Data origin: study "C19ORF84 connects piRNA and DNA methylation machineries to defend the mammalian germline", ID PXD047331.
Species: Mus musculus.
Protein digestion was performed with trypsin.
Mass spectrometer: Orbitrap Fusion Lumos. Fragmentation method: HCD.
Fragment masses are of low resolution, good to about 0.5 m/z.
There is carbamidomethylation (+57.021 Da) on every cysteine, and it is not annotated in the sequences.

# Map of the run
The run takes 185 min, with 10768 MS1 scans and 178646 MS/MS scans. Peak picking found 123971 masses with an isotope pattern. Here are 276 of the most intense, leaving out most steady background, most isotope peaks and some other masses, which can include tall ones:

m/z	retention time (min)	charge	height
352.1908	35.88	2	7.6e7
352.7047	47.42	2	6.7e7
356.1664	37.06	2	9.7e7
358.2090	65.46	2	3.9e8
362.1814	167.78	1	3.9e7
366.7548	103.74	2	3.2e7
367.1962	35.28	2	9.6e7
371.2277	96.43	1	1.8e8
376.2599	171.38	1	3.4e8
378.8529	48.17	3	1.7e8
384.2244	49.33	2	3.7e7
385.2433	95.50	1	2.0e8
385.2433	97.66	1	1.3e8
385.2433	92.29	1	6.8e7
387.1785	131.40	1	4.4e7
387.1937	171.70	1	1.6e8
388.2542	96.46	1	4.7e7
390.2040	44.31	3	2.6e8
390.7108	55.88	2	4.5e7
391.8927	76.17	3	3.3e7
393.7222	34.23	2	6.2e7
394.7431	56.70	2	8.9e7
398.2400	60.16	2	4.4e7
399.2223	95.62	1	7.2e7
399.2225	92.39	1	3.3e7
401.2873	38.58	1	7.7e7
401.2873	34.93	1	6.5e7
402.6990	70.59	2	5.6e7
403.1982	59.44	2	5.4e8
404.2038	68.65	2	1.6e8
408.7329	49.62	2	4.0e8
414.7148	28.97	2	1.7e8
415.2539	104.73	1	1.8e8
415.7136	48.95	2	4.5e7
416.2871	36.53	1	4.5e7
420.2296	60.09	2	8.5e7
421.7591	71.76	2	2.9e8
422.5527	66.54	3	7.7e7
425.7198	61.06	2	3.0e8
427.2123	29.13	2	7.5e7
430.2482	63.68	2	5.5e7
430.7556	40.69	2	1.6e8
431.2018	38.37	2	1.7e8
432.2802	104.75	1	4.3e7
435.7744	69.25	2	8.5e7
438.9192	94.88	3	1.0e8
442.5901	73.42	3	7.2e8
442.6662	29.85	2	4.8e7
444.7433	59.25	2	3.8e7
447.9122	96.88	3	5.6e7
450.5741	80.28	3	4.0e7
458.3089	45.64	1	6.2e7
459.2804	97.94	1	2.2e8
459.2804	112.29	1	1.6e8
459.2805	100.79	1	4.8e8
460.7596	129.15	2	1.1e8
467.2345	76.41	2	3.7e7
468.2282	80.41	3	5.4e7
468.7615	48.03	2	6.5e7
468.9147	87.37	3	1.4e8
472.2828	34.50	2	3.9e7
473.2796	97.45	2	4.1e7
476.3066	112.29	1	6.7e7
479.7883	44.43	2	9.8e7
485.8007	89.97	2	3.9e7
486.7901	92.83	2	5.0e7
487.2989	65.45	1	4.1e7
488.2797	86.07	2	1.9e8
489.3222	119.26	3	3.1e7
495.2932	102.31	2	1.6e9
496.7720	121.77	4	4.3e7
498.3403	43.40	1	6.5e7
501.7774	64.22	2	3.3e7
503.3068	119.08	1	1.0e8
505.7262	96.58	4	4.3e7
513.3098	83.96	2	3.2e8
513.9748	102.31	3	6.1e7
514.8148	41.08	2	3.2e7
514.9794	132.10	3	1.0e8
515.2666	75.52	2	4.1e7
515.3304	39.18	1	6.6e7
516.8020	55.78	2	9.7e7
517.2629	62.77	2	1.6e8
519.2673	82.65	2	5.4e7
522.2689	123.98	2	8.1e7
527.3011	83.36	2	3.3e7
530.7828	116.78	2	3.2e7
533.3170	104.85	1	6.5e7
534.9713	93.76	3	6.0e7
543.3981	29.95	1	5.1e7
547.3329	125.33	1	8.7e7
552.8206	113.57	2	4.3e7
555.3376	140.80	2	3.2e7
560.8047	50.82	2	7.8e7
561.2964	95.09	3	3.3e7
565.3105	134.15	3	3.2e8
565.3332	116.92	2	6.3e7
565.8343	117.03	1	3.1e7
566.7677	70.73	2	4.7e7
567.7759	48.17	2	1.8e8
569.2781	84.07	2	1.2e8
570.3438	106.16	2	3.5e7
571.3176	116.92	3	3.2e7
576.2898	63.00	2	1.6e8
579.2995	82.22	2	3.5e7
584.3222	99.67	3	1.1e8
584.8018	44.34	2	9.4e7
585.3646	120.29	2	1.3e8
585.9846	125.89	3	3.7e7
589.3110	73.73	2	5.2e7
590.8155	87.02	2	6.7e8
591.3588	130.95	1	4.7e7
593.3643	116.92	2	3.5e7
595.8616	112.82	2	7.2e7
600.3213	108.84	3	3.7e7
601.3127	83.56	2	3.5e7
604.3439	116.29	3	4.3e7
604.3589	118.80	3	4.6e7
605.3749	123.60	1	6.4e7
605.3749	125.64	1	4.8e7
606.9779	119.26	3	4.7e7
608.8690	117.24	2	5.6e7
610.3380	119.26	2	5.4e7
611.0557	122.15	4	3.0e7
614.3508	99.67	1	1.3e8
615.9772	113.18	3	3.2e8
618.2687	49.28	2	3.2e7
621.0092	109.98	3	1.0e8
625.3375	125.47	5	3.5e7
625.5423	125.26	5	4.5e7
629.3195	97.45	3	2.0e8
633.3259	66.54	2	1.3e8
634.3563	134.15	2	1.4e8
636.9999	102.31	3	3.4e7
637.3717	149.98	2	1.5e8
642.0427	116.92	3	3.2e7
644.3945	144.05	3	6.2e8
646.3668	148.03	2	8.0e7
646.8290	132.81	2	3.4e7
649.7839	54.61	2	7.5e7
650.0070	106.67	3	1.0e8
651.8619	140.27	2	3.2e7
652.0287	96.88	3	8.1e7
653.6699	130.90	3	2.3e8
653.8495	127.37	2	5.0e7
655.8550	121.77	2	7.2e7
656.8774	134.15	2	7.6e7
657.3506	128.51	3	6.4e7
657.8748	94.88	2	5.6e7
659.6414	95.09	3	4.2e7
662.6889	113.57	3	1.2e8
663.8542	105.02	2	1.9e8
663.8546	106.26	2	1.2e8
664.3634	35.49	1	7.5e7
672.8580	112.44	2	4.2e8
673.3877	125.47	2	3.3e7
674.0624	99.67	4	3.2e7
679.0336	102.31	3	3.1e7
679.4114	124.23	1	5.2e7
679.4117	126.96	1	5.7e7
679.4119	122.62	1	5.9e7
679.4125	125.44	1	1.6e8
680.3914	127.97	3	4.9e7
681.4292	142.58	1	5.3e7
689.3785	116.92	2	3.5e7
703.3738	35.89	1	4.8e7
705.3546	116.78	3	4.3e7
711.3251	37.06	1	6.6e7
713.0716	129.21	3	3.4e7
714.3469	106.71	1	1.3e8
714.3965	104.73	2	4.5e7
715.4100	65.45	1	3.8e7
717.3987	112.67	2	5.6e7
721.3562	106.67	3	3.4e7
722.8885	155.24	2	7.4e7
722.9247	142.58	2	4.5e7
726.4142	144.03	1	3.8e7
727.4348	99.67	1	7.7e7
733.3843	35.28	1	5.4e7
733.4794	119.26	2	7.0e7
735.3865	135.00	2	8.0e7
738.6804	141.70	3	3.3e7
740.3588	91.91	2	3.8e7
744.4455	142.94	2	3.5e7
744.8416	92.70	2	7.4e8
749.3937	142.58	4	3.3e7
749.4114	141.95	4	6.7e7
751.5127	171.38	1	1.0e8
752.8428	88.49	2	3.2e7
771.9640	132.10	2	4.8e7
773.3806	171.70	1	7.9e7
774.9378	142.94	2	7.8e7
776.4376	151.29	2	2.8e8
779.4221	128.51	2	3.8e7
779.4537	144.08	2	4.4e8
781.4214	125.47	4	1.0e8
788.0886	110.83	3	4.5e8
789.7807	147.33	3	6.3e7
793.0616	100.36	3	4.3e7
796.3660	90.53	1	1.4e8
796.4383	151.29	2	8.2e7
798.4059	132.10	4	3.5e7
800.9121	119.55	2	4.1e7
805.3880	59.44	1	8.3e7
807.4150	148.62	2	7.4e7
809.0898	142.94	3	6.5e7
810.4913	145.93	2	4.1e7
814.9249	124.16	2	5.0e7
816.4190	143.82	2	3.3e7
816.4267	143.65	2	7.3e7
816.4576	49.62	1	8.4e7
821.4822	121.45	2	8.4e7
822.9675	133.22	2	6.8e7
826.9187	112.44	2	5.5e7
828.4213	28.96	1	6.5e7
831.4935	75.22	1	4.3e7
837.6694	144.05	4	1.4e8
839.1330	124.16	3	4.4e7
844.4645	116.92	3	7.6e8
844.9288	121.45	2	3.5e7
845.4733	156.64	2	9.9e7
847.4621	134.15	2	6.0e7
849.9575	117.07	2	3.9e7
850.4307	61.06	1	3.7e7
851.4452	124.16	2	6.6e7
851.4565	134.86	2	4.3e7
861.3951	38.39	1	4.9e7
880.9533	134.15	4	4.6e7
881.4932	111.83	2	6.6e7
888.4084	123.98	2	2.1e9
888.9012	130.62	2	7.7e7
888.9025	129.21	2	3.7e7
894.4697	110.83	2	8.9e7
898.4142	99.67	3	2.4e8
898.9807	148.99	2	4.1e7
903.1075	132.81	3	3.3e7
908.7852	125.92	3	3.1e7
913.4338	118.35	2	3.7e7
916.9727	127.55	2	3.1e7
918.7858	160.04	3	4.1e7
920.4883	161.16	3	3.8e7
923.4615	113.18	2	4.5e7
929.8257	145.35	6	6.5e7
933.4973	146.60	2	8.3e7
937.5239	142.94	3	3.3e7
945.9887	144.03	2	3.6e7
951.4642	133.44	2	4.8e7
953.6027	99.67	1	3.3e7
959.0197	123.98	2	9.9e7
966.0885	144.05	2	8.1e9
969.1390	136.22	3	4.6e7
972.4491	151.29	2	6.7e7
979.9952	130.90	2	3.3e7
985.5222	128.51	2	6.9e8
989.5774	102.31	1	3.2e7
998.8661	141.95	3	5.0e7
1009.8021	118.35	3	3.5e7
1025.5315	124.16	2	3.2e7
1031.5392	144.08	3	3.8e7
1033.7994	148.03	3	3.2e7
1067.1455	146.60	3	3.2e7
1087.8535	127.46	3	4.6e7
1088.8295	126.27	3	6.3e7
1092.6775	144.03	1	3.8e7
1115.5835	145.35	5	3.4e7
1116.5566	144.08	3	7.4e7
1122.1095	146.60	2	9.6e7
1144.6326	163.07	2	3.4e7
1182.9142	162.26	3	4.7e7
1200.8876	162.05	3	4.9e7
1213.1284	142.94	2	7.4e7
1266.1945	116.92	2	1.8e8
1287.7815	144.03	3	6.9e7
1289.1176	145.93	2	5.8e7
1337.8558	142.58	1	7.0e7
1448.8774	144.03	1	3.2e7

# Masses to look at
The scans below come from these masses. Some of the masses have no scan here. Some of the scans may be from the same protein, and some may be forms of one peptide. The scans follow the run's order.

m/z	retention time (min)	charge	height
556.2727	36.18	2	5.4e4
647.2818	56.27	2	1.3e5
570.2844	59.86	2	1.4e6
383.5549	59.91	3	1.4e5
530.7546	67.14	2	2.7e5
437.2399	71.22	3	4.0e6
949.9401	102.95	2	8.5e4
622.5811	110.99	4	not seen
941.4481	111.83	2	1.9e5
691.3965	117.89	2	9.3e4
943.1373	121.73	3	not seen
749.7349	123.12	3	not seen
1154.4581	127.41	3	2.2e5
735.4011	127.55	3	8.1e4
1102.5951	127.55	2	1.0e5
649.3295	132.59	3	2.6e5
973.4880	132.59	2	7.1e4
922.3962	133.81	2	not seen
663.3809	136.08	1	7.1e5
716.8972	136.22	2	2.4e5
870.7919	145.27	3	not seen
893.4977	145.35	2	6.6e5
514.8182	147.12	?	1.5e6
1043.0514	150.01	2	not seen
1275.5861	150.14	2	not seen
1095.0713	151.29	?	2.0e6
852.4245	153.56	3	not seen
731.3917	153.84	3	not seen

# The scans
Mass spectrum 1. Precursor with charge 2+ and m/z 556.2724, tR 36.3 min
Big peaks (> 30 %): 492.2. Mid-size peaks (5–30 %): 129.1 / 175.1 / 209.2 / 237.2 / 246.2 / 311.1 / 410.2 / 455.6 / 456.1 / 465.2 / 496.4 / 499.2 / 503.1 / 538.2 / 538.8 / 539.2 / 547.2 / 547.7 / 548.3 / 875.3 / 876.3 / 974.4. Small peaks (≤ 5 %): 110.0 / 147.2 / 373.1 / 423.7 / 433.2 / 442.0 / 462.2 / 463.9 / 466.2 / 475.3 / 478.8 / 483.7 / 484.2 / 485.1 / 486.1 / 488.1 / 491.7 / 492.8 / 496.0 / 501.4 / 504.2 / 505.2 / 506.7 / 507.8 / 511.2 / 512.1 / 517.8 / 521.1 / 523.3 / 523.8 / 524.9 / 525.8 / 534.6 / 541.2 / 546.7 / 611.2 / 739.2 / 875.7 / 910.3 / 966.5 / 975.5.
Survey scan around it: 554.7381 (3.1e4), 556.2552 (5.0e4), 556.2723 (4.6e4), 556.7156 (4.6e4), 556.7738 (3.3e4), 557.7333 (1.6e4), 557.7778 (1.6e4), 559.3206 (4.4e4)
Fragment matches: {"129.1": "y1-H2O", "147.2": "y1", "209.2": "a2", "237.2": "b2", "373.1": "y3", "484.2": "y4-NH3", "547.2": "parent-H2O 2+", "611.2": "b6", "875.3": "y8", "974.4": "y9", "975.5": "y9 M+1"}
Sequence: HVGTTDQPEK (confidence 99%)
Source protein: RNA helicase Mov10l1 (Mov10l1, Q99MV5)

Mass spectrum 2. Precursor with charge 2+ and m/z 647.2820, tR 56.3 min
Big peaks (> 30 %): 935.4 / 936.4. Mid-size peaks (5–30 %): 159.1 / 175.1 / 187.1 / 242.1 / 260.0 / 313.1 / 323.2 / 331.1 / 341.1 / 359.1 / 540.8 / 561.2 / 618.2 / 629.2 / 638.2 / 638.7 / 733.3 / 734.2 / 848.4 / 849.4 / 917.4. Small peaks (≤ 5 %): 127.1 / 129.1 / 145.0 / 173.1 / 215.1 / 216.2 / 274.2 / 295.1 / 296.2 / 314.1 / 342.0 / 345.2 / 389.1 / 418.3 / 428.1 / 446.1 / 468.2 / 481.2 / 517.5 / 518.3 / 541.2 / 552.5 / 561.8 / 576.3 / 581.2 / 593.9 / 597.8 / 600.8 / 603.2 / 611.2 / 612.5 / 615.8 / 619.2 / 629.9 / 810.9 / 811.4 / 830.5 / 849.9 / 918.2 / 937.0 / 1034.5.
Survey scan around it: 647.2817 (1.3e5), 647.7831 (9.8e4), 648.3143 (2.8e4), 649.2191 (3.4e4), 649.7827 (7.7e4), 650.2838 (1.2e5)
Fragment matches: {"145.0": "a2", "173.1": "b2", "175.1": "y1", "242.1": "b3-H2O", "260.0": "b3", "274.2": "y2", "331.1": "a4", "341.1": "b4-H2O", "345.2": "y3", "359.1": "b4", "428.1": "b5-H2O", "446.1": "b5", "468.2": "y9 2+", "561.2": "y5 or b6", "618.2": "y6", "619.2": "y6 M+1", "638.2": "parent-H2O 2+", "733.3": "b8 or y7", "848.4": "y8", "849.4": "y8 M+1", "917.4": "y9-H2O", "918.2": "y9-H2O M+1", "935.4": "y9", "936.4": "y9 M+1", "1034.5": "y10"}
Sequence: GDSVSDN(+0.98)GSEAVR (confidence 98%)
Source protein: Programmed cell death protein 4 (Pdcd4, Q61823)

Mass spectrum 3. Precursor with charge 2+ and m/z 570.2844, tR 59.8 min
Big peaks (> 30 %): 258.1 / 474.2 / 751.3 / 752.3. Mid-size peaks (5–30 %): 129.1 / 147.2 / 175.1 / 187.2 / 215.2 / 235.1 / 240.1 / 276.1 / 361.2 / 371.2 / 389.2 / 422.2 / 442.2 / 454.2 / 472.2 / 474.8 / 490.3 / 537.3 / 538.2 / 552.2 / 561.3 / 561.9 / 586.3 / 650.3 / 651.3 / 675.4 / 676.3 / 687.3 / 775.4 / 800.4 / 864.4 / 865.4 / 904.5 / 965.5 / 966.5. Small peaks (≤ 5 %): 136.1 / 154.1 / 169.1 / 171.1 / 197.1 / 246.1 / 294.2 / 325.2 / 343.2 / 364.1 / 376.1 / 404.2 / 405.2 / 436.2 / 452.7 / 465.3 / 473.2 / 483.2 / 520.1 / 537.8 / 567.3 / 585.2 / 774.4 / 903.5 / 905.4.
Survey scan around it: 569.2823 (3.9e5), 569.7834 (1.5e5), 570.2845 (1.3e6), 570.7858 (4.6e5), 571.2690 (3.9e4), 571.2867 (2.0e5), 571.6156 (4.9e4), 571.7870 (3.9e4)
Fragment matches: {"129.1": "y1-H2O", "147.2": "y1", "175.1": "b2", "258.1": "b3-H2O", "276.1": "b3", "294.2": "y2", "361.2": "a4", "371.2": "b4-H2O", "376.1": "y6 2+", "389.2": "b4", "404.2": "y3-H2O", "405.2": "y3-NH3", "422.2": "y3", "472.2": "b5-H2O", "474.2": "y8-H2O 2+", "483.2": "y8 2+", "490.3": "b5", "537.3": "y4", "561.3": "parent-H2O 2+", "650.3": "y5", "651.3": "y5 M+1", "751.3": "y6", "752.3": "y6 M+1", "864.4": "y7", "865.4": "y7 M+1", "965.5": "y8", "966.5": "y8 M+1"}
Sequence: SSTITIDQM(+15.99)K (confidence 99%)
Source protein: Programmed cell death protein 4 (Pdcd4, Q61823)

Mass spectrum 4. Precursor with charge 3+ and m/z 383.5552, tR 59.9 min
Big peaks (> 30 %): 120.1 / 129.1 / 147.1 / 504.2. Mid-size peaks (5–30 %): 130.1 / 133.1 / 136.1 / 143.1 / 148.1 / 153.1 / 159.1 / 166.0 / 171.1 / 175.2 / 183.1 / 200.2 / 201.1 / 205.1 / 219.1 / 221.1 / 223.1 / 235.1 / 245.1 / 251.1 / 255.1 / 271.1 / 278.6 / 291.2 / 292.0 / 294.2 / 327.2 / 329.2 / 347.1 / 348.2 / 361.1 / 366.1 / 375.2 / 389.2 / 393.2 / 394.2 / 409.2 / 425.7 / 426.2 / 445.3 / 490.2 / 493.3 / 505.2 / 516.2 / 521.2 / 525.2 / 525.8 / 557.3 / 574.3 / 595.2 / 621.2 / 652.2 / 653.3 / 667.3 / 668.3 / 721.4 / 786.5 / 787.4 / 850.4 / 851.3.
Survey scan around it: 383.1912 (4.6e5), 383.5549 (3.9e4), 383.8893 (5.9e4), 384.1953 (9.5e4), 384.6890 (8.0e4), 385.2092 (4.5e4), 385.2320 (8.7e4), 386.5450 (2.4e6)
Fragment matches: {"120.1": "F immonium", "129.1": "y1-H2O", "143.1": "a2", "147.1": "y1", "153.1": "b2-H2O", "171.1": "b2", "271.1": "a3", "294.2": "y2", "329.2": "b6 2+", "375.2": "y3-H2O", "393.2": "y3", "425.7": "y7 2+", "525.2": "y9 2+", "850.4": "y7", "851.3": "y7 M+1"}
Sequence: VAKPNFVVM(+15.99)K (confidence 99%)
Source protein: N-alpha-acetyltransferase 35, NatC auxiliary subunit (Naa35, Q6PHQ8)

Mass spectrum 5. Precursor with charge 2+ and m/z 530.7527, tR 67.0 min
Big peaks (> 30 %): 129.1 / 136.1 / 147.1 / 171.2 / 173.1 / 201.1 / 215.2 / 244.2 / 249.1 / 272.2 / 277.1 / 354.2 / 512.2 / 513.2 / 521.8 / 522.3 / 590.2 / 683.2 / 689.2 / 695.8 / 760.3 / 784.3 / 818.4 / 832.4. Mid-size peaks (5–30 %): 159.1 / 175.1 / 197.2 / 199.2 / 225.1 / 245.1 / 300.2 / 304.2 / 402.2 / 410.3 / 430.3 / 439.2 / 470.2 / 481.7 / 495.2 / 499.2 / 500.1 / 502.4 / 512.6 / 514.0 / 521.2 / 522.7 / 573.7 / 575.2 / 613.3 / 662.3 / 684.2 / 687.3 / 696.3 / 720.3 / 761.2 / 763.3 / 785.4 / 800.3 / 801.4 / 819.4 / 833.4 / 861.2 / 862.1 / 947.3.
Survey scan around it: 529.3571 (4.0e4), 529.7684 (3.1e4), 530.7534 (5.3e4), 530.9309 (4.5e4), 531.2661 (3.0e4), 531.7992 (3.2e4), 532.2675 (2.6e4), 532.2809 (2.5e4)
Fragment matches: {"129.1": "y1-H2O", "147.1": "y1", "215.2": "a2", "225.1": "b2-H2O", "244.2": "y2", "354.2": "b3-H2O", "430.3": "y4", "521.8": "parent-H2O 2+", "590.2": "y5", "613.3": "b5-H2O", "689.2": "y6", "801.4": "y7-NH3", "818.4": "y7", "819.4": "y7 M+1"}
Sequence: ELEVCADPK (confidence 99%)
Source protein: RNA helicase Mov10l1 (Mov10l1, Q99MV5)

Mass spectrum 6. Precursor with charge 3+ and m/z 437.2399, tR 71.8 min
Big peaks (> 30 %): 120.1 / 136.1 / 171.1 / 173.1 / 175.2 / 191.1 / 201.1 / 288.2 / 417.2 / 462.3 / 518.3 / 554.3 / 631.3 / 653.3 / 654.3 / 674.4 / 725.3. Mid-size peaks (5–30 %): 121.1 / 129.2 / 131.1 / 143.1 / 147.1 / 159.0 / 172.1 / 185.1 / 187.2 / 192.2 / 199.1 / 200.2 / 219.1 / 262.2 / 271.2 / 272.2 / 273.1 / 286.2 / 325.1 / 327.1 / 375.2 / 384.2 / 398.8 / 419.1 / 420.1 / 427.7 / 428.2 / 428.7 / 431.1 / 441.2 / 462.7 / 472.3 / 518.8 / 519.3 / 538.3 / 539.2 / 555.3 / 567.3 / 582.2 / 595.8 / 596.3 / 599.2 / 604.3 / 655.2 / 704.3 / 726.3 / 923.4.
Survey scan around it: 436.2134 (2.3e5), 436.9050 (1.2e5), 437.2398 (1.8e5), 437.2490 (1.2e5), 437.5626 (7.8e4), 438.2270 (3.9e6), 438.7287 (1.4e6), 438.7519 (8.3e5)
Fragment matches: {"131.1": "a2", "159.0": "b2", "175.2": "y1", "273.1": "b3", "286.2": "y2-H2O", "327.1": "y5 2+", "417.2": "y3", "431.1": "parent-H2O 3+", "462.3": "y8 2+", "518.8": "y9 2+", "539.2": "b6-H2O", "554.3": "y4", "555.3": "y4 M+1", "604.3": "y11 2+", "653.3": "y5", "923.4": "y8"}
Sequence: TGNLGNVVHIER picked at isotope +1 (confidence 90%); or TVAVGDIVWGHR (confidence 5%)
Source protein: Ribosomal protein eL22-like 1 (Rpl22l1, Q9D7S7)

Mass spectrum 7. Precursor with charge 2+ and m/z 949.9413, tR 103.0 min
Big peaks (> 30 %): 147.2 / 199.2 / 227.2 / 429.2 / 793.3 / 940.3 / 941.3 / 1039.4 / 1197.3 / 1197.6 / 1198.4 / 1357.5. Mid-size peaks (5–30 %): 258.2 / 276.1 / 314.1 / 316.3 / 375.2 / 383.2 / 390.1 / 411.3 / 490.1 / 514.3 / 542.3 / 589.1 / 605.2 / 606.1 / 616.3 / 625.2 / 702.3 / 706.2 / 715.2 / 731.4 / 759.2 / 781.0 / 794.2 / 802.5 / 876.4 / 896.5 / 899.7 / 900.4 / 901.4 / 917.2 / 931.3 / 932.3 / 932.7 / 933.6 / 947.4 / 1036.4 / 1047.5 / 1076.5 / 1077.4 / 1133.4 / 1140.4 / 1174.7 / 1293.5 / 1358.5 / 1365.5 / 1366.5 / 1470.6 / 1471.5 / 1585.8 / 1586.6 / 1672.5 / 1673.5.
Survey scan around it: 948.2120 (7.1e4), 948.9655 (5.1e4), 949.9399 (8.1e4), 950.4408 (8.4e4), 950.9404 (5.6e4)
Fragment matches: {"147.2": "y1", "199.2": "a2", "227.2": "b2", "276.1": "y2", "314.1": "b3", "375.2": "y3", "411.3": "b4-H2O", "429.2": "b4", "490.1": "y4", "514.3": "a5", "542.3": "b5", "605.2": "y5", "702.3": "b6", "706.2": "y6", "731.4": "a7", "759.2": "b7", "793.3": "y7", "794.2": "y7 M+1", "940.3": "y8", "941.3": "parent-H2O 2+", "1039.4": "y9", "1140.4": "y10", "1197.6": "y11", "1198.4": "y11 M+1", "1357.5": "y12", "1358.5": "y12 M+1", "1470.6": "y13", "1471.5": "y13 M+1", "1585.8": "y14", "1672.5": "y15", "1673.5": "y15 M+1"}
Sequence: LLSDLCGTVM(+15.99)STN(+0.98)DVEK (confidence 98%)
Source protein: Programmed cell death protein 4 (Pdcd4, Q61823)

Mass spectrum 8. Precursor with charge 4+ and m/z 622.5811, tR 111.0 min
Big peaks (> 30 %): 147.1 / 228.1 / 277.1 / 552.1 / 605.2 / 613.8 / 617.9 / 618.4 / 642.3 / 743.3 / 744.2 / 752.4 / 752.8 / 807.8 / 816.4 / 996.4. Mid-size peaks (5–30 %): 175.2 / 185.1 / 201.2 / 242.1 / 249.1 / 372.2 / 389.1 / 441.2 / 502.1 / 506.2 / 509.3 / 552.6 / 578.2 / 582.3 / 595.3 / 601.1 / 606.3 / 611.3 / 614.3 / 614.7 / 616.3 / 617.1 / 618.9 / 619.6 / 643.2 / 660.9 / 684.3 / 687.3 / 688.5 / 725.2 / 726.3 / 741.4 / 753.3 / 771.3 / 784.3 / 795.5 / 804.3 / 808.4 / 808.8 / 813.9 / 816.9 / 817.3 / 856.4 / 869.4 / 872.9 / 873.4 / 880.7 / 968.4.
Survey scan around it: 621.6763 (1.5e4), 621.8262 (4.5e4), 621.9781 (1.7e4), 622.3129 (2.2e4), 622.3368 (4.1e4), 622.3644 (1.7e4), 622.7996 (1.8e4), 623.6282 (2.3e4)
Fragment matches: {"175.2": "y1", "242.1": "a2", "372.2": "b7 2+", "441.2": "y3", "502.1": "y13 3+", "618.4": "parent-H2O 4+", "642.3": "b6", "643.2": "b6 M+1", "743.3": "b7", "752.4": "y13 2+", "784.3": "y6", "816.4": "y14 2+", "856.4": "b8", "872.9": "y15 2+", "996.4": "y8"}
Sequence: RLEGDATLQGVTHIIVDEVHER (confidence 90%)
Source protein: Putative ATP-dependent RNA helicase DHX57 (Dhx57, Q6P5D3)

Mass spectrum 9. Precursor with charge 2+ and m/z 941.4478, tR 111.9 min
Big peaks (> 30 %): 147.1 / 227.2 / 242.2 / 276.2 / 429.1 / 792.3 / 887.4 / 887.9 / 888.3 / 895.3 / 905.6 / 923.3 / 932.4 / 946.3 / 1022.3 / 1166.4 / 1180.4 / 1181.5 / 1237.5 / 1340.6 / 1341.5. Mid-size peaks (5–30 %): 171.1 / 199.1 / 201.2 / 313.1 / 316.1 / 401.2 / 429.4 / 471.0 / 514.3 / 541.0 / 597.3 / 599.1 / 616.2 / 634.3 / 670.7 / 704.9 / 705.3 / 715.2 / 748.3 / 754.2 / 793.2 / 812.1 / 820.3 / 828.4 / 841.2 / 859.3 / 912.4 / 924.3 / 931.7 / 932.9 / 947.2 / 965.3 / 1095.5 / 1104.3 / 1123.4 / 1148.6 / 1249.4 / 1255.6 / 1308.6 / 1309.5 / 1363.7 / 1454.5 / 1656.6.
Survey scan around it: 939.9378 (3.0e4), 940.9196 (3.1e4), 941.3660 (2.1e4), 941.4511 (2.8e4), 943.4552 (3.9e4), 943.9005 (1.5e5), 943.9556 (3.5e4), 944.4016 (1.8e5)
Compared with scan 7, the neutral mass is about 16.99 Da lighter. Recurring here: scan 7's b2, b4, y1 and y2. Moved by the same mass: that scan's y8 to 923.3, y9 to 1022.3, y10 to 1123.4, y11 to 1180.4, y12 to 1340.6.
Fragment matches: {"147.1": "y1", "199.1": "a2", "227.2": "b2", "276.2": "y2", "401.2": "a4", "429.1": "b4", "514.3": "a5", "670.7": "y12 2+", "705.3": "y6", "792.3": "y7", "793.2": "y7 M+1", "828.4": "y15 2+", "923.3": "y8", "924.3": "y8 M+1", "932.4": "parent-H2O 2+", "1022.3": "y9", "1123.4": "y10", "1180.4": "y11", "1181.5": "y11 M+1", "1340.6": "y12", "1341.5": "y12 M+1"}
Sequence: LLSDLCGTVMSTNDVEK (confidence 99%)
Source protein: Programmed cell death protein 4 (Pdcd4, Q61823)

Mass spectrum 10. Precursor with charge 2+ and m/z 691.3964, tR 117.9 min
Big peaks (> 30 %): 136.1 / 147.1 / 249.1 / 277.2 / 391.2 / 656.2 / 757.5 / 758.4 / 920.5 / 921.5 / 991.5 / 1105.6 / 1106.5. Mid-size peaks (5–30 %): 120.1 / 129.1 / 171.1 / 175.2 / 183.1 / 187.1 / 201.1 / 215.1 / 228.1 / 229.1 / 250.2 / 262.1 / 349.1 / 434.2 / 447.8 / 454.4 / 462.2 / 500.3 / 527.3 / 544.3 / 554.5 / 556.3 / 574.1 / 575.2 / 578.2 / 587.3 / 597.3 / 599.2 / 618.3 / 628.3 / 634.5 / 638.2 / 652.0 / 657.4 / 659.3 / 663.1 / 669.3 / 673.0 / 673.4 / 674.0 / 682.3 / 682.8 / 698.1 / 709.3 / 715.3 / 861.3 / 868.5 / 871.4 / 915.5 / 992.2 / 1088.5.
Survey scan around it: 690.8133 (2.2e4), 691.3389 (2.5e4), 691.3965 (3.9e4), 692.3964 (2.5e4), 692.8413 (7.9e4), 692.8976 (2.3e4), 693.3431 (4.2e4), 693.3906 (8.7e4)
Fragment matches: {"175.2": "y1", "249.1": "a2", "277.2": "b2", "391.2": "b3", "434.2": "a4", "462.2": "b4", "500.3": "y4", "597.3": "a5", "656.2": "y6", "657.4": "y6 M+1", "682.3": "parent-H2O 2+", "709.3": "b6-NH3", "757.5": "y7", "758.4": "y7 M+1", "920.5": "y8", "921.5": "y8 M+1", "991.5": "y9", "1105.6": "y10", "1106.5": "y10 M+1"}
Sequence: YLNAYTGVVLLR (confidence 99%)
Source protein: Ribonuclease P/MRP protein subunit POP5 (Pop5, Q9DB28)

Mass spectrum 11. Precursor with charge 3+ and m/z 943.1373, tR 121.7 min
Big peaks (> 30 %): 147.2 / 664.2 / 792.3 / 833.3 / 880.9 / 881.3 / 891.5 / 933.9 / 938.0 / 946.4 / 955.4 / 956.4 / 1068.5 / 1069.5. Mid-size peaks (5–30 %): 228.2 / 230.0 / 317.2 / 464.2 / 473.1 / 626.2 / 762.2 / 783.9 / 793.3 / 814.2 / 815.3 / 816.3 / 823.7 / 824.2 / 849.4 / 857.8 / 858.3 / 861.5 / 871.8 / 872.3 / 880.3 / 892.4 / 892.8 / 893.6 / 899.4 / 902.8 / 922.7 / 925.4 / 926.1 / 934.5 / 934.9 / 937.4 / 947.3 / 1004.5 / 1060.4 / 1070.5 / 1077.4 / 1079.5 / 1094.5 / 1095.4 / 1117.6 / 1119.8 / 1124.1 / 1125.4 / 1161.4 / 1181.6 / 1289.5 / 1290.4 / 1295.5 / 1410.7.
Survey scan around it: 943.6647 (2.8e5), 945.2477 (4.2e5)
Fragment matches: {"147.2": "y1", "317.2": "y3", "464.2": "y4", "664.2": "y6", "762.2": "b6", "792.3": "y7", "793.3": "y7 M+1", "823.7": "b14 2+", "833.3": "b7", "871.8": "b15-NH3 2+ or b15-H2O 2+", "880.9": "b15 2+", "946.4": "b8", "947.3": "b8 M+1", "955.4": "y8", "956.4": "y8 M+1", "1060.4": "b9", "1068.5": "y9", "1069.5": "y9 M+1", "1124.1": "b19-H2O 2+", "1161.4": "b10", "1181.6": "y10", "1289.5": "b11", "1295.5": "y11", "1410.7": "y12"}
Sequence: LKEEDM(+15.99)ALNTQQDNILYQTVM(+15.99)GLK (confidence 99%)
Source protein: Serine/threonine-protein kinase RIO1 (Riok1, Q922Q2)

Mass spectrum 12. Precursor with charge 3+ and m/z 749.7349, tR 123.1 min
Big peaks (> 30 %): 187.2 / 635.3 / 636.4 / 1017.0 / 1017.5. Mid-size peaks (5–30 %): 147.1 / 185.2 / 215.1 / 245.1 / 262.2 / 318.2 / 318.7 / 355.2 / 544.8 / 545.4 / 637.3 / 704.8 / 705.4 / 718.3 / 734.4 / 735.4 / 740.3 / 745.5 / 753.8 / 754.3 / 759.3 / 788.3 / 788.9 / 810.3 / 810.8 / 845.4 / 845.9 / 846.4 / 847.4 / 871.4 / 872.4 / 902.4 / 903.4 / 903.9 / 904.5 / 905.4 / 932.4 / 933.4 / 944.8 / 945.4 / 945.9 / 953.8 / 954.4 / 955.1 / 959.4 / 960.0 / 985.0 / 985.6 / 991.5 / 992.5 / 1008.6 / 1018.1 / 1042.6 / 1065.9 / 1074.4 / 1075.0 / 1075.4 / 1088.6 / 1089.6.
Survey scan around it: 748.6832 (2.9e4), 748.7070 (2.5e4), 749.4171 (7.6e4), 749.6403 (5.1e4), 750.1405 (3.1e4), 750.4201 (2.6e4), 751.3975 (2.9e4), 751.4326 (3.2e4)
Fragment matches: none
Sequence: no confident match

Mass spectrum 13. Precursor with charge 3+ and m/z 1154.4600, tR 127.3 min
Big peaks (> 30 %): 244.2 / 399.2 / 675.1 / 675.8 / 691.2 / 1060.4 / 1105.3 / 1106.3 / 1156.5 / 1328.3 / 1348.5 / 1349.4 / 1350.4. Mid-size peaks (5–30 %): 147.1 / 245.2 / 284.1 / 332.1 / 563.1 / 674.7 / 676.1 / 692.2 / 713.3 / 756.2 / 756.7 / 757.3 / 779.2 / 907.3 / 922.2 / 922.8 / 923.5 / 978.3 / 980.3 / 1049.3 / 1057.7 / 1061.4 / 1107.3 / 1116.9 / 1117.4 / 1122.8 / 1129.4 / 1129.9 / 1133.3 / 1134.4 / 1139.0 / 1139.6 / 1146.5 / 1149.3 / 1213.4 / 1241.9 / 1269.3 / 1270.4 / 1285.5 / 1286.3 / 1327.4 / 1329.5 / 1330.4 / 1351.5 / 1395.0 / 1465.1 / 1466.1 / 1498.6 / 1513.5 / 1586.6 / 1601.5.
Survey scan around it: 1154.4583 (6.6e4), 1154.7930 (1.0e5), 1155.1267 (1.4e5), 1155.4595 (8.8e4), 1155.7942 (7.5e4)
Fragment matches: {"147.1": "y1", "244.2": "y2", "399.2": "y4-NH3", "675.1": "y12 2+", "691.2": "b6", "692.2": "b6 M+1", "922.2": "y16 2+", "1057.7": "b18 2+", "1106.3": "b19 2+", "1270.4": "b11", "1330.4": "y12-H2O", "1348.5": "y12"}
Sequence: (+42.01)-SYPADDYESEAAYDPYAYPGDYDM(+15.99)HTGDPK (confidence 60%); or other (confidence 40%)
Source protein: Eukaryotic translation initiation factor 3 subunit L (Eif3l, Q8QZY1), if the peptide is right

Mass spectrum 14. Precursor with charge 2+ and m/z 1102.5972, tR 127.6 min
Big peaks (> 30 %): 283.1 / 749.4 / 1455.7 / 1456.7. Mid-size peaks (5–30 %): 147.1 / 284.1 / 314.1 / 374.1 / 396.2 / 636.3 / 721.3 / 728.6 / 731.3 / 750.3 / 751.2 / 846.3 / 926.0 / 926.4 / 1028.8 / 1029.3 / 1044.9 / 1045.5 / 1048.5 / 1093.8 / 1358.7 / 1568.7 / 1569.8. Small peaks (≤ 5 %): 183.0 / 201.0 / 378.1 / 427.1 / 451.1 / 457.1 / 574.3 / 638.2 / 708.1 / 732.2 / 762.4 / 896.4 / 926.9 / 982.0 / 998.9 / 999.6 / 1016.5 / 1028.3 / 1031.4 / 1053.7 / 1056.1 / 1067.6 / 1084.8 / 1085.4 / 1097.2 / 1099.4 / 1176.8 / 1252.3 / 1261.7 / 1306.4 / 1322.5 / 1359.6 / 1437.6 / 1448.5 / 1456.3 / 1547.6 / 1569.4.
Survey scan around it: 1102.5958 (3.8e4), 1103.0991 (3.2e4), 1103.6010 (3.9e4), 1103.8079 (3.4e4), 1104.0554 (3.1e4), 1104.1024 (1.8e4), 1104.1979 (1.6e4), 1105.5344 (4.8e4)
Fragment matches: {"147.1": "y1", "374.1": "y3", "451.1": "b4", "574.3": "y5", "636.3": "b6", "721.3": "a7", "728.6": "y14 2+", "731.3": "b7-H2O", "732.2": "b7-H2O M+1", "749.4": "b7", "750.3": "b7 M+1", "846.3": "b8", "926.0": "y18 2+", "926.4": "b9-NH3", "1029.3": "b20 2+", "1261.7": "y12", "1358.7": "y13", "1359.6": "y13 M+1", "1437.6": "y14-H2O", "1455.7": "y14", "1568.7": "y15"}
Sequence: (-17.03)-QLEPGKLPPAGETVTESLNLK (confidence 99%)
Source protein: Coiled-coil domain-containing protein 86 (Ccdc86, Q9JJ89)

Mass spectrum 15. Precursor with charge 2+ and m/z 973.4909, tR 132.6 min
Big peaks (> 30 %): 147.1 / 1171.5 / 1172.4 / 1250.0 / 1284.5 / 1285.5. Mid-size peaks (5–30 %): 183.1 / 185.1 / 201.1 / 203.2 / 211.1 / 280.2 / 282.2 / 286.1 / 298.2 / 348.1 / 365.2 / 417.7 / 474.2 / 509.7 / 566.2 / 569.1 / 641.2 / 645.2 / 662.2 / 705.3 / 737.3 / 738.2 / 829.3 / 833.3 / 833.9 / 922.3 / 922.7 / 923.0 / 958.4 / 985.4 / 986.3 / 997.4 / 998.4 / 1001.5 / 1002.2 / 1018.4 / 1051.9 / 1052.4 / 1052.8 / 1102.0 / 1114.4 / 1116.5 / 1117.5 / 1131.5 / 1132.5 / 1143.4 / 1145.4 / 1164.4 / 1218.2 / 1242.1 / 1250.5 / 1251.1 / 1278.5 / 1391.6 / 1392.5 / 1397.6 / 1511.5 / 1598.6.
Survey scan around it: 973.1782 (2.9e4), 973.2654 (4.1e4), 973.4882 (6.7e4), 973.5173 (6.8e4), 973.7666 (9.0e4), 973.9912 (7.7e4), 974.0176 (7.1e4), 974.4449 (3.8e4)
Fragment matches: {"185.1": "b2", "348.1": "b3", "365.2": "y2", "641.2": "y4", "645.2": "b6-NH3", "662.2": "b6", "985.4": "y7", "986.3": "y7 M+1", "1114.4": "y8", "1171.5": "y9", "1172.4": "y9 M+1", "1284.5": "y10", "1285.5": "y10 M+1", "1397.6": "y11", "1511.5": "y12", "1598.6": "y13"}
Sequence: ALYSNILGEENTYLW(+3.99)R (confidence 85%); or other (confidence 15%)
Source protein: Solute carrier family 25 member 3 (Slc25a3, Q8VEM8)

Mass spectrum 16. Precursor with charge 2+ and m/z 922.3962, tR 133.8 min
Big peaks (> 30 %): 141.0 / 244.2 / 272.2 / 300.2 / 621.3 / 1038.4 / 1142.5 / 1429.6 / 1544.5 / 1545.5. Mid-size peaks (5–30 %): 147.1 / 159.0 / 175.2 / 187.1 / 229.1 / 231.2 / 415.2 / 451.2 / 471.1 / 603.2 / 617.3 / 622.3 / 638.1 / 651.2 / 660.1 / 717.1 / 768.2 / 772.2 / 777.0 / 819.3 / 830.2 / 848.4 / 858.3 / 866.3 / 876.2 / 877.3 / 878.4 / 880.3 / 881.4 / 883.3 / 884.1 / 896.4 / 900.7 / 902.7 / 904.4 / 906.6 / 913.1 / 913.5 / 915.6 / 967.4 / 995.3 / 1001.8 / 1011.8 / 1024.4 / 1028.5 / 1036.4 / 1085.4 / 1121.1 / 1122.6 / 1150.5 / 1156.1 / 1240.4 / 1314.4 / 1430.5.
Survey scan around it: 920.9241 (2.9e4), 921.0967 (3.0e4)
Fragment matches: {"147.1": "y1", "159.0": "W immonium", "244.2": "y2", "272.2": "a2", "300.2": "b2", "415.2": "b3", "621.3": "y5", "622.3": "y5 M+1", "913.5": "parent-H2O 2+", "1142.5": "y9", "1429.6": "y12", "1430.5": "y12 M+1", "1544.5": "y13", "1545.5": "y13 M+1"}
Sequence: IWDDGDDFCVFTEPK (confidence 99%)
Source protein: Putative ATP-dependent RNA helicase DHX57 (Dhx57, Q6P5D3)

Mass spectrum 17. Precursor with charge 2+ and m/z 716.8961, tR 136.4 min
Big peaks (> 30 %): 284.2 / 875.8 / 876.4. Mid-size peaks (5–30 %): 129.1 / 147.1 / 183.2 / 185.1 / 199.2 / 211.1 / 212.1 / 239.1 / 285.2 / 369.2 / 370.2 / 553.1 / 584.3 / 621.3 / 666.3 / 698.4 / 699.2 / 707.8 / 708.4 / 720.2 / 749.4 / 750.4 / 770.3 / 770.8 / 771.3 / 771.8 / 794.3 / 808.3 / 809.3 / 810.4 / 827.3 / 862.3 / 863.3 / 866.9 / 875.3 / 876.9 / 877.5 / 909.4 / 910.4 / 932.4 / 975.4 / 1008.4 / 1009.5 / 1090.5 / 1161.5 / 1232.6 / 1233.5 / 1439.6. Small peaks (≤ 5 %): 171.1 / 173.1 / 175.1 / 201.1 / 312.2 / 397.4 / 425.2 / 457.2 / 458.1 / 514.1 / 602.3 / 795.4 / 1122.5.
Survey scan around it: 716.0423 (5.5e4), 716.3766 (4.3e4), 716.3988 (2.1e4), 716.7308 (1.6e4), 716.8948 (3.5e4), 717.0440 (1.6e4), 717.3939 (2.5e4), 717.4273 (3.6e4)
Fragment matches: {"173.1": "a2", "175.1": "y1", "183.2": "b2-H2O", "201.1": "b2", "621.3": "y5", "666.3": "b7-H2O", "749.4": "y6", "750.4": "y6 M+1", "794.3": "b8-H2O", "862.3": "y7", "863.3": "y7 M+1", "1090.5": "y9", "1161.5": "y10", "1232.6": "y11", "1233.5": "y11 M+1"}
Sequence: VTAADLLQEGFLR (confidence 90%)
Source protein: Mitogen-activated protein kinase kinase kinase 15 (Map3k15, A2AQW0)

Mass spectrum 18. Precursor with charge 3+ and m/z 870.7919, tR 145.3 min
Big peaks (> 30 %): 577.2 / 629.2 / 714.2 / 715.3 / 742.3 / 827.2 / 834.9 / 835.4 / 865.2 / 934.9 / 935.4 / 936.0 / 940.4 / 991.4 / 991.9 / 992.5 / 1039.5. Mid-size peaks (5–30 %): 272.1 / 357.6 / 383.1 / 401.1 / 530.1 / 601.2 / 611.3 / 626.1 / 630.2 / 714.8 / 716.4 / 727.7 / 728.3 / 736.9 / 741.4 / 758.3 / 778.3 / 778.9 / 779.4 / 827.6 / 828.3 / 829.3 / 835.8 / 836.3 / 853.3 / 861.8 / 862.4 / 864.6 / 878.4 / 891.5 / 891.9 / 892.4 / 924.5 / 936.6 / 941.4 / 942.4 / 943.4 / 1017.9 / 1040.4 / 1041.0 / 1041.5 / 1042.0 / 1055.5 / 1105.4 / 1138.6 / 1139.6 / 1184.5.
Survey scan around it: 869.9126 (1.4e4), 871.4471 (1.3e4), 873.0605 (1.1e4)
Fragment matches: {"272.1": "y2 or b2", "357.6": "y6 2+", "714.8": "y12 2+", "758.3": "y13 2+", "834.9": "y15 2+", "865.2": "parent-H2O 3+", "924.5": "b8-H2O or y8-NH3", "942.4": "b8", "943.4": "b8 M+1", "1039.5": "b9", "1040.4": "b9 M+1"}
Sequence: RDLCPRSGPGSLLPYVQQSQVPR (confidence 90%)
Source protein: Uncharacterized protein (Gm10576, Q3U0A7)

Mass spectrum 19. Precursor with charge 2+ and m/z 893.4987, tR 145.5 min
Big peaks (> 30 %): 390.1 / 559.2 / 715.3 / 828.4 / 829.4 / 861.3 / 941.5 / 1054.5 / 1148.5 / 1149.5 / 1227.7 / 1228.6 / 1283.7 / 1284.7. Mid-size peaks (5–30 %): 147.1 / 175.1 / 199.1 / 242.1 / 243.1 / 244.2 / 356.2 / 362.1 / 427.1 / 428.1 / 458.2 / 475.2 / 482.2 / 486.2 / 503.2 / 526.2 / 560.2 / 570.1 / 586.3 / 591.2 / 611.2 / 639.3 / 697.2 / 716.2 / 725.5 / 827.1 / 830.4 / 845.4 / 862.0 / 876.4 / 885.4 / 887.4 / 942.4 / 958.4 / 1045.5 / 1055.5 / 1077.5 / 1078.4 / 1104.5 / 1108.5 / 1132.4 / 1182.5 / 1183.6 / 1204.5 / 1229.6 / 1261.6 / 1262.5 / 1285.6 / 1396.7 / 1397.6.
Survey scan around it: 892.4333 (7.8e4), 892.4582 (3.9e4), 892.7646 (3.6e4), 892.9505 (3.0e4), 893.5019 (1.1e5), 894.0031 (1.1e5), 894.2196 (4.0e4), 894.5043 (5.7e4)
Fragment matches: {"243.1": "b3", "362.1": "a4", "390.1": "b4", "475.2": "a5", "486.2": "b5-NH3", "503.2": "b5", "559.2": "y6", "560.2": "y6 M+1", "586.3": "b6-H2O", "715.3": "y7 or b7-NH3", "828.4": "y8", "829.4": "y15 2+", "845.4": "b8", "941.5": "y9", "942.4": "y9 M+1", "958.4": "b9", "1054.5": "y10", "1055.5": "y10 M+1", "1227.7": "b11", "1228.6": "b11 M+1", "1283.7": "y12", "1284.7": "y12 M+1", "1396.7": "y13"}
Sequence: GANFITQILLRPGASDL (confidence 99%)
Source protein: Dolichol-phosphate mannosyltransferase subunit 1 (Dpm1, O70152)

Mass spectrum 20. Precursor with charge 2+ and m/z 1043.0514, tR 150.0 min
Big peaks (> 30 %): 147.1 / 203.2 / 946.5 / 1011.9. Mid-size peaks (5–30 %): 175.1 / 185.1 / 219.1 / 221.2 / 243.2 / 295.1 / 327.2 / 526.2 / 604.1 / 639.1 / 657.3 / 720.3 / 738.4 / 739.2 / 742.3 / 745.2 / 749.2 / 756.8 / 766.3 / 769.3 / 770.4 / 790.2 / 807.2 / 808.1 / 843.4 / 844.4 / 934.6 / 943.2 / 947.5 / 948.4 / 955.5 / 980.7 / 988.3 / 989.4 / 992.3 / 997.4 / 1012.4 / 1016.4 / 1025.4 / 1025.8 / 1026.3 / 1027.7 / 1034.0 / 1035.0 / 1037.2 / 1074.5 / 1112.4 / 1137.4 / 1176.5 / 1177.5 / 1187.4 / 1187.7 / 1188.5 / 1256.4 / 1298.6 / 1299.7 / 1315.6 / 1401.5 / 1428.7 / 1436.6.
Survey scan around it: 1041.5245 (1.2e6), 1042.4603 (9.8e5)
Fragment matches: {"147.1": "y1", "243.2": "b2", "657.3": "b5", "742.3": "a6", "770.4": "b6", "946.5": "y9", "947.5": "y9 M+1", "1034.0": "parent-H2O 2+", "1074.5": "y10", "1187.7": "y11", "1298.6": "y12-NH3", "1315.6": "y12", "1428.7": "y13"}
Sequence: ELIDWLQLQGVDANTIEK (confidence 99%)
Source protein: Mitogen-activated protein kinase kinase kinase 15 (Map3k15, A2AQW0)

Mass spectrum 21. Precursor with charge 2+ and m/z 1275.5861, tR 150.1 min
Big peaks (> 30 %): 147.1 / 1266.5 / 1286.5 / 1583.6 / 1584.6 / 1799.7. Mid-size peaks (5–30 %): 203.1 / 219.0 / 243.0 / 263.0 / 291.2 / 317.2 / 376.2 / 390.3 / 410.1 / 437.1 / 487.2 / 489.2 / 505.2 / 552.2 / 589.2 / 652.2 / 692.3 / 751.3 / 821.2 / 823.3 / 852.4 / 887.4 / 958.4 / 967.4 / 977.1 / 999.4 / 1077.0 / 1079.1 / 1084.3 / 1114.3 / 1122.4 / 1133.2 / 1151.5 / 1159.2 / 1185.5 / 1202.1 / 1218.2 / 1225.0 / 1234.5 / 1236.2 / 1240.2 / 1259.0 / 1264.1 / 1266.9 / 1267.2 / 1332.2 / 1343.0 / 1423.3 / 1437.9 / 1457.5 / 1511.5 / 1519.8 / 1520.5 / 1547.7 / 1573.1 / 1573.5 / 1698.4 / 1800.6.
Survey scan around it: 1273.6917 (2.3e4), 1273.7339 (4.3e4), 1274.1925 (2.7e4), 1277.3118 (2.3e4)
Fragment matches: {"147.1": "y1", "243.0": "b2", "390.3": "b3", "487.2": "b4-H2O", "505.2": "b4", "552.2": "y4", "652.2": "b5", "751.3": "b6", "852.4": "b7", "967.4": "b8", "999.4": "y8", "1114.3": "y9", "1151.5": "b10", "1185.5": "y10", "1202.1": "y21-H2O 2+", "1266.5": "parent-H2O 2+", "1286.5": "y11", "1583.6": "y14", "1584.6": "y14 M+1", "1799.7": "y16", "1800.6": "y16 M+1"}
Sequence: ELFDFVTDPSITADNM(+15.99)DAYLEK (confidence 99%)
Source protein: Serine/threonine-protein kinase RIO1 (Riok1, Q922Q2)

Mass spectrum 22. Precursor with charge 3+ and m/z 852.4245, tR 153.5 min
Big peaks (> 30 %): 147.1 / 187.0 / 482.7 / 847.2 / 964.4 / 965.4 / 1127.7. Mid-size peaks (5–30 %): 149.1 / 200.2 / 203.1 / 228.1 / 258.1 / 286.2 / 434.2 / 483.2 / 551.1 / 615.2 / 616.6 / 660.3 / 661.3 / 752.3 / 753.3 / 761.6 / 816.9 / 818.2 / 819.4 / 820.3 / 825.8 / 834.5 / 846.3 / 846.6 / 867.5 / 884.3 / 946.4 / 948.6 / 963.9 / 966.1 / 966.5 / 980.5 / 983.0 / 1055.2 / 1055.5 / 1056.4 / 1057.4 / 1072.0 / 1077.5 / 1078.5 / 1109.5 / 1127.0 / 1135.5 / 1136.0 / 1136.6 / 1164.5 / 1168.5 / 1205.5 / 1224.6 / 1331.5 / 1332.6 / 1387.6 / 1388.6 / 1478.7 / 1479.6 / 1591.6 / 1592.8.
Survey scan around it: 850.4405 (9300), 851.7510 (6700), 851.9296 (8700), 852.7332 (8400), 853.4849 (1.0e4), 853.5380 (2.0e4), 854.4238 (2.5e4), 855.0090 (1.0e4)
Fragment matches: {"147.1": "y1", "187.0": "b2", "258.1": "a3 or y2-H2O", "286.2": "b3", "434.2": "y7 2+", "482.7": "y8 2+", "615.2": "y5", "752.3": "y6", "753.3": "y6 M+1", "846.6": "parent-H2O 3+", "867.5": "y7", "884.3": "y14 2+", "946.4": "y8-H2O", "964.4": "y8", "965.4": "y8 M+1", "1055.5": "b9", "1072.0": "y17 2+", "1077.5": "y9", "1136.0": "y18 2+", "1168.5": "b10", "1205.5": "b20 2+", "1224.6": "y10", "1331.5": "b11", "1332.6": "b11 M+1", "1387.6": "y11", "1478.7": "b12", "1479.6": "b12 M+1", "1591.6": "b13"}
Sequence: DAVQDFLHEIYFLPDHPELEK (confidence 99%)
Source protein: Serine/threonine-protein kinase ATR (Atr, Q9JKK8)

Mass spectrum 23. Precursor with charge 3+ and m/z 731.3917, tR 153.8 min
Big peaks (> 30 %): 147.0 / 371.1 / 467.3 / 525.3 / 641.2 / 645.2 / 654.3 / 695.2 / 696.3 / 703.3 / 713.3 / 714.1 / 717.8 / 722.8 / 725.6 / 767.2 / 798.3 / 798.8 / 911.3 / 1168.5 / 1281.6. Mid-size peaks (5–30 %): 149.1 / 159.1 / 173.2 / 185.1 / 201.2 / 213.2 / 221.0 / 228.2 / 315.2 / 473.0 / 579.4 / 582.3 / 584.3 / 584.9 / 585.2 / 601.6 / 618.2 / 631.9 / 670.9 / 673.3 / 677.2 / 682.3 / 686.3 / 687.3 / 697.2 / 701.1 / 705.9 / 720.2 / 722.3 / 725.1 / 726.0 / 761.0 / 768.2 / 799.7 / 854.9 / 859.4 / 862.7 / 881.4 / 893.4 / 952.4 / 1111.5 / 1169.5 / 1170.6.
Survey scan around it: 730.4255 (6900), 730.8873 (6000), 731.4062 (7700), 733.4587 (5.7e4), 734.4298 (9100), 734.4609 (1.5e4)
Fragment matches: {"147.0": "y1", "159.1": "W immonium", "371.1": "b3", "525.3": "y5", "579.4": "b5-H2O", "584.9": "y11 2+", "641.2": "y12 2+", "654.3": "y6", "713.3": "b12 2+", "725.6": "parent-H2O 3+", "761.0": "b13-H2O 2+", "767.2": "y7", "768.2": "y7 M+1", "798.3": "y14 2+", "854.9": "y15 2+", "893.4": "b7-H2O", "911.3": "b7 or y16 2+", "1111.5": "y10", "1168.5": "y11", "1169.5": "y11 M+1", "1281.6": "y12"}
Sequence: QELLLWQIGCALLEHGSPK (confidence 99%)
Source protein: Serine/threonine-protein kinase ATR (Atr, Q9JKK8)

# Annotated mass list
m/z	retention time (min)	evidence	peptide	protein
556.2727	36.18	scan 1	HVGTTDQPEK	Mov10l1
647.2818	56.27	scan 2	GDSVSDN(+0.98)GSEAVR	Pdcd4
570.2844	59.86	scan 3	SSTITIDQM(+15.99)K	Pdcd4
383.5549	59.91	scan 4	VAKPNFVVM(+15.99)K	Naa35
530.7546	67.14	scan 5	ELEVCADPK	Mov10l1
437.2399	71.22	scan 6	TGNLGNVVHIER picked at isotope +1	Rpl22l1
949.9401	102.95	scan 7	LLSDLCGTVM(+15.99)STN(+0.98)DVEK	Pdcd4
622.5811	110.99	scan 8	RLEGDATLQGVTHIIVDEVHER	Dhx57
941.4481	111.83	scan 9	LLSDLCGTVMSTNDVEK	Pdcd4
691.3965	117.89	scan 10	YLNAYTGVVLLR	Pop5
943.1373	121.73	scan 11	LKEEDM(+15.99)ALNTQQDNILYQTVM(+15.99)GLK	Riok1
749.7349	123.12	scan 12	not assigned	-
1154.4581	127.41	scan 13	(+42.01)-SYPADDYESEAAYDPYAYPGDYDM(+15.99)HTGDPK (uncertain)	Eif3l, if the peptide is right
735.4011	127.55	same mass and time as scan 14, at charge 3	(-17.03)-QLEPGKLPPAGETVTESLNLK	Ccdc86
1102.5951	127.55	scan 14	(-17.03)-QLEPGKLPPAGETVTESLNLK	Ccdc86
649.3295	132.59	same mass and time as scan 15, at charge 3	ALYSNILGEENTYLW(+3.99)R	Slc25a3
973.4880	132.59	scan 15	ALYSNILGEENTYLW(+3.99)R	Slc25a3
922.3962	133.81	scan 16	IWDDGDDFCVFTEPK	Dhx57
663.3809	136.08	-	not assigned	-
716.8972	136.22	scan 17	VTAADLLQEGFLR	Map3k15
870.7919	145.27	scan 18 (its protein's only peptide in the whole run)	RDLCPRSGPGSLLPYVQQSQVPR	Uncharacterized protein (Q3U0A7) (rests on one peptide)
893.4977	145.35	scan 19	GANFITQILLRPGASDL	Dpm1
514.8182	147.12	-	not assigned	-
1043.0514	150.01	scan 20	ELIDWLQLQGVDANTIEK	Map3k15
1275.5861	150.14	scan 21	ELFDFVTDPSITADNM(+15.99)DAYLEK	Riok1
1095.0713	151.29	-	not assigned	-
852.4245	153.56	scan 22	DAVQDFLHEIYFLPDHPELEK	Atr
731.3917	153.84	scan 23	QELLLWQIGCALLEHGSPK	Atr

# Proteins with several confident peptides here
- Scans 1 and 5: 2 peptides of RNA helicase Mov10l1 (Mov10l1, Q99MV5). These scans cover residues 712-721 and 992-1000 of its 1187 residues.
- Scans 2, 3, 7 and 9: 3 peptides of Programmed cell death protein 4 (Pdcd4, Q61823). These scans cover residues 74-86, 222-238 and 393-402 of its 469 residues.
- Scans 8 and 16: 2 peptides of Putative ATP-dependent RNA helicase DHX57 (Dhx57, Q6P5D3). These scans cover residues 58-72 and 653-674 of its 1388 residues.
- Scans 11 and 21: 2 peptides of Serine/threonine-protein kinase RIO1 (Riok1, Q922Q2). These scans cover residues 379-400 and 449-472 of its 567 residues.
- Scans 17 and 20: 2 peptides of Mitogen-activated protein kinase kinase kinase 15 (Map3k15, A2AQW0). These scans cover residues 901-913 and 1265-1282 of its 1331 residues.
- Scans 22 and 23: 2 peptides of Serine/threonine-protein kinase ATR (Atr, Q9JKK8). These scans cover residues 228-246 and 1243-1263 of its 2635 residues.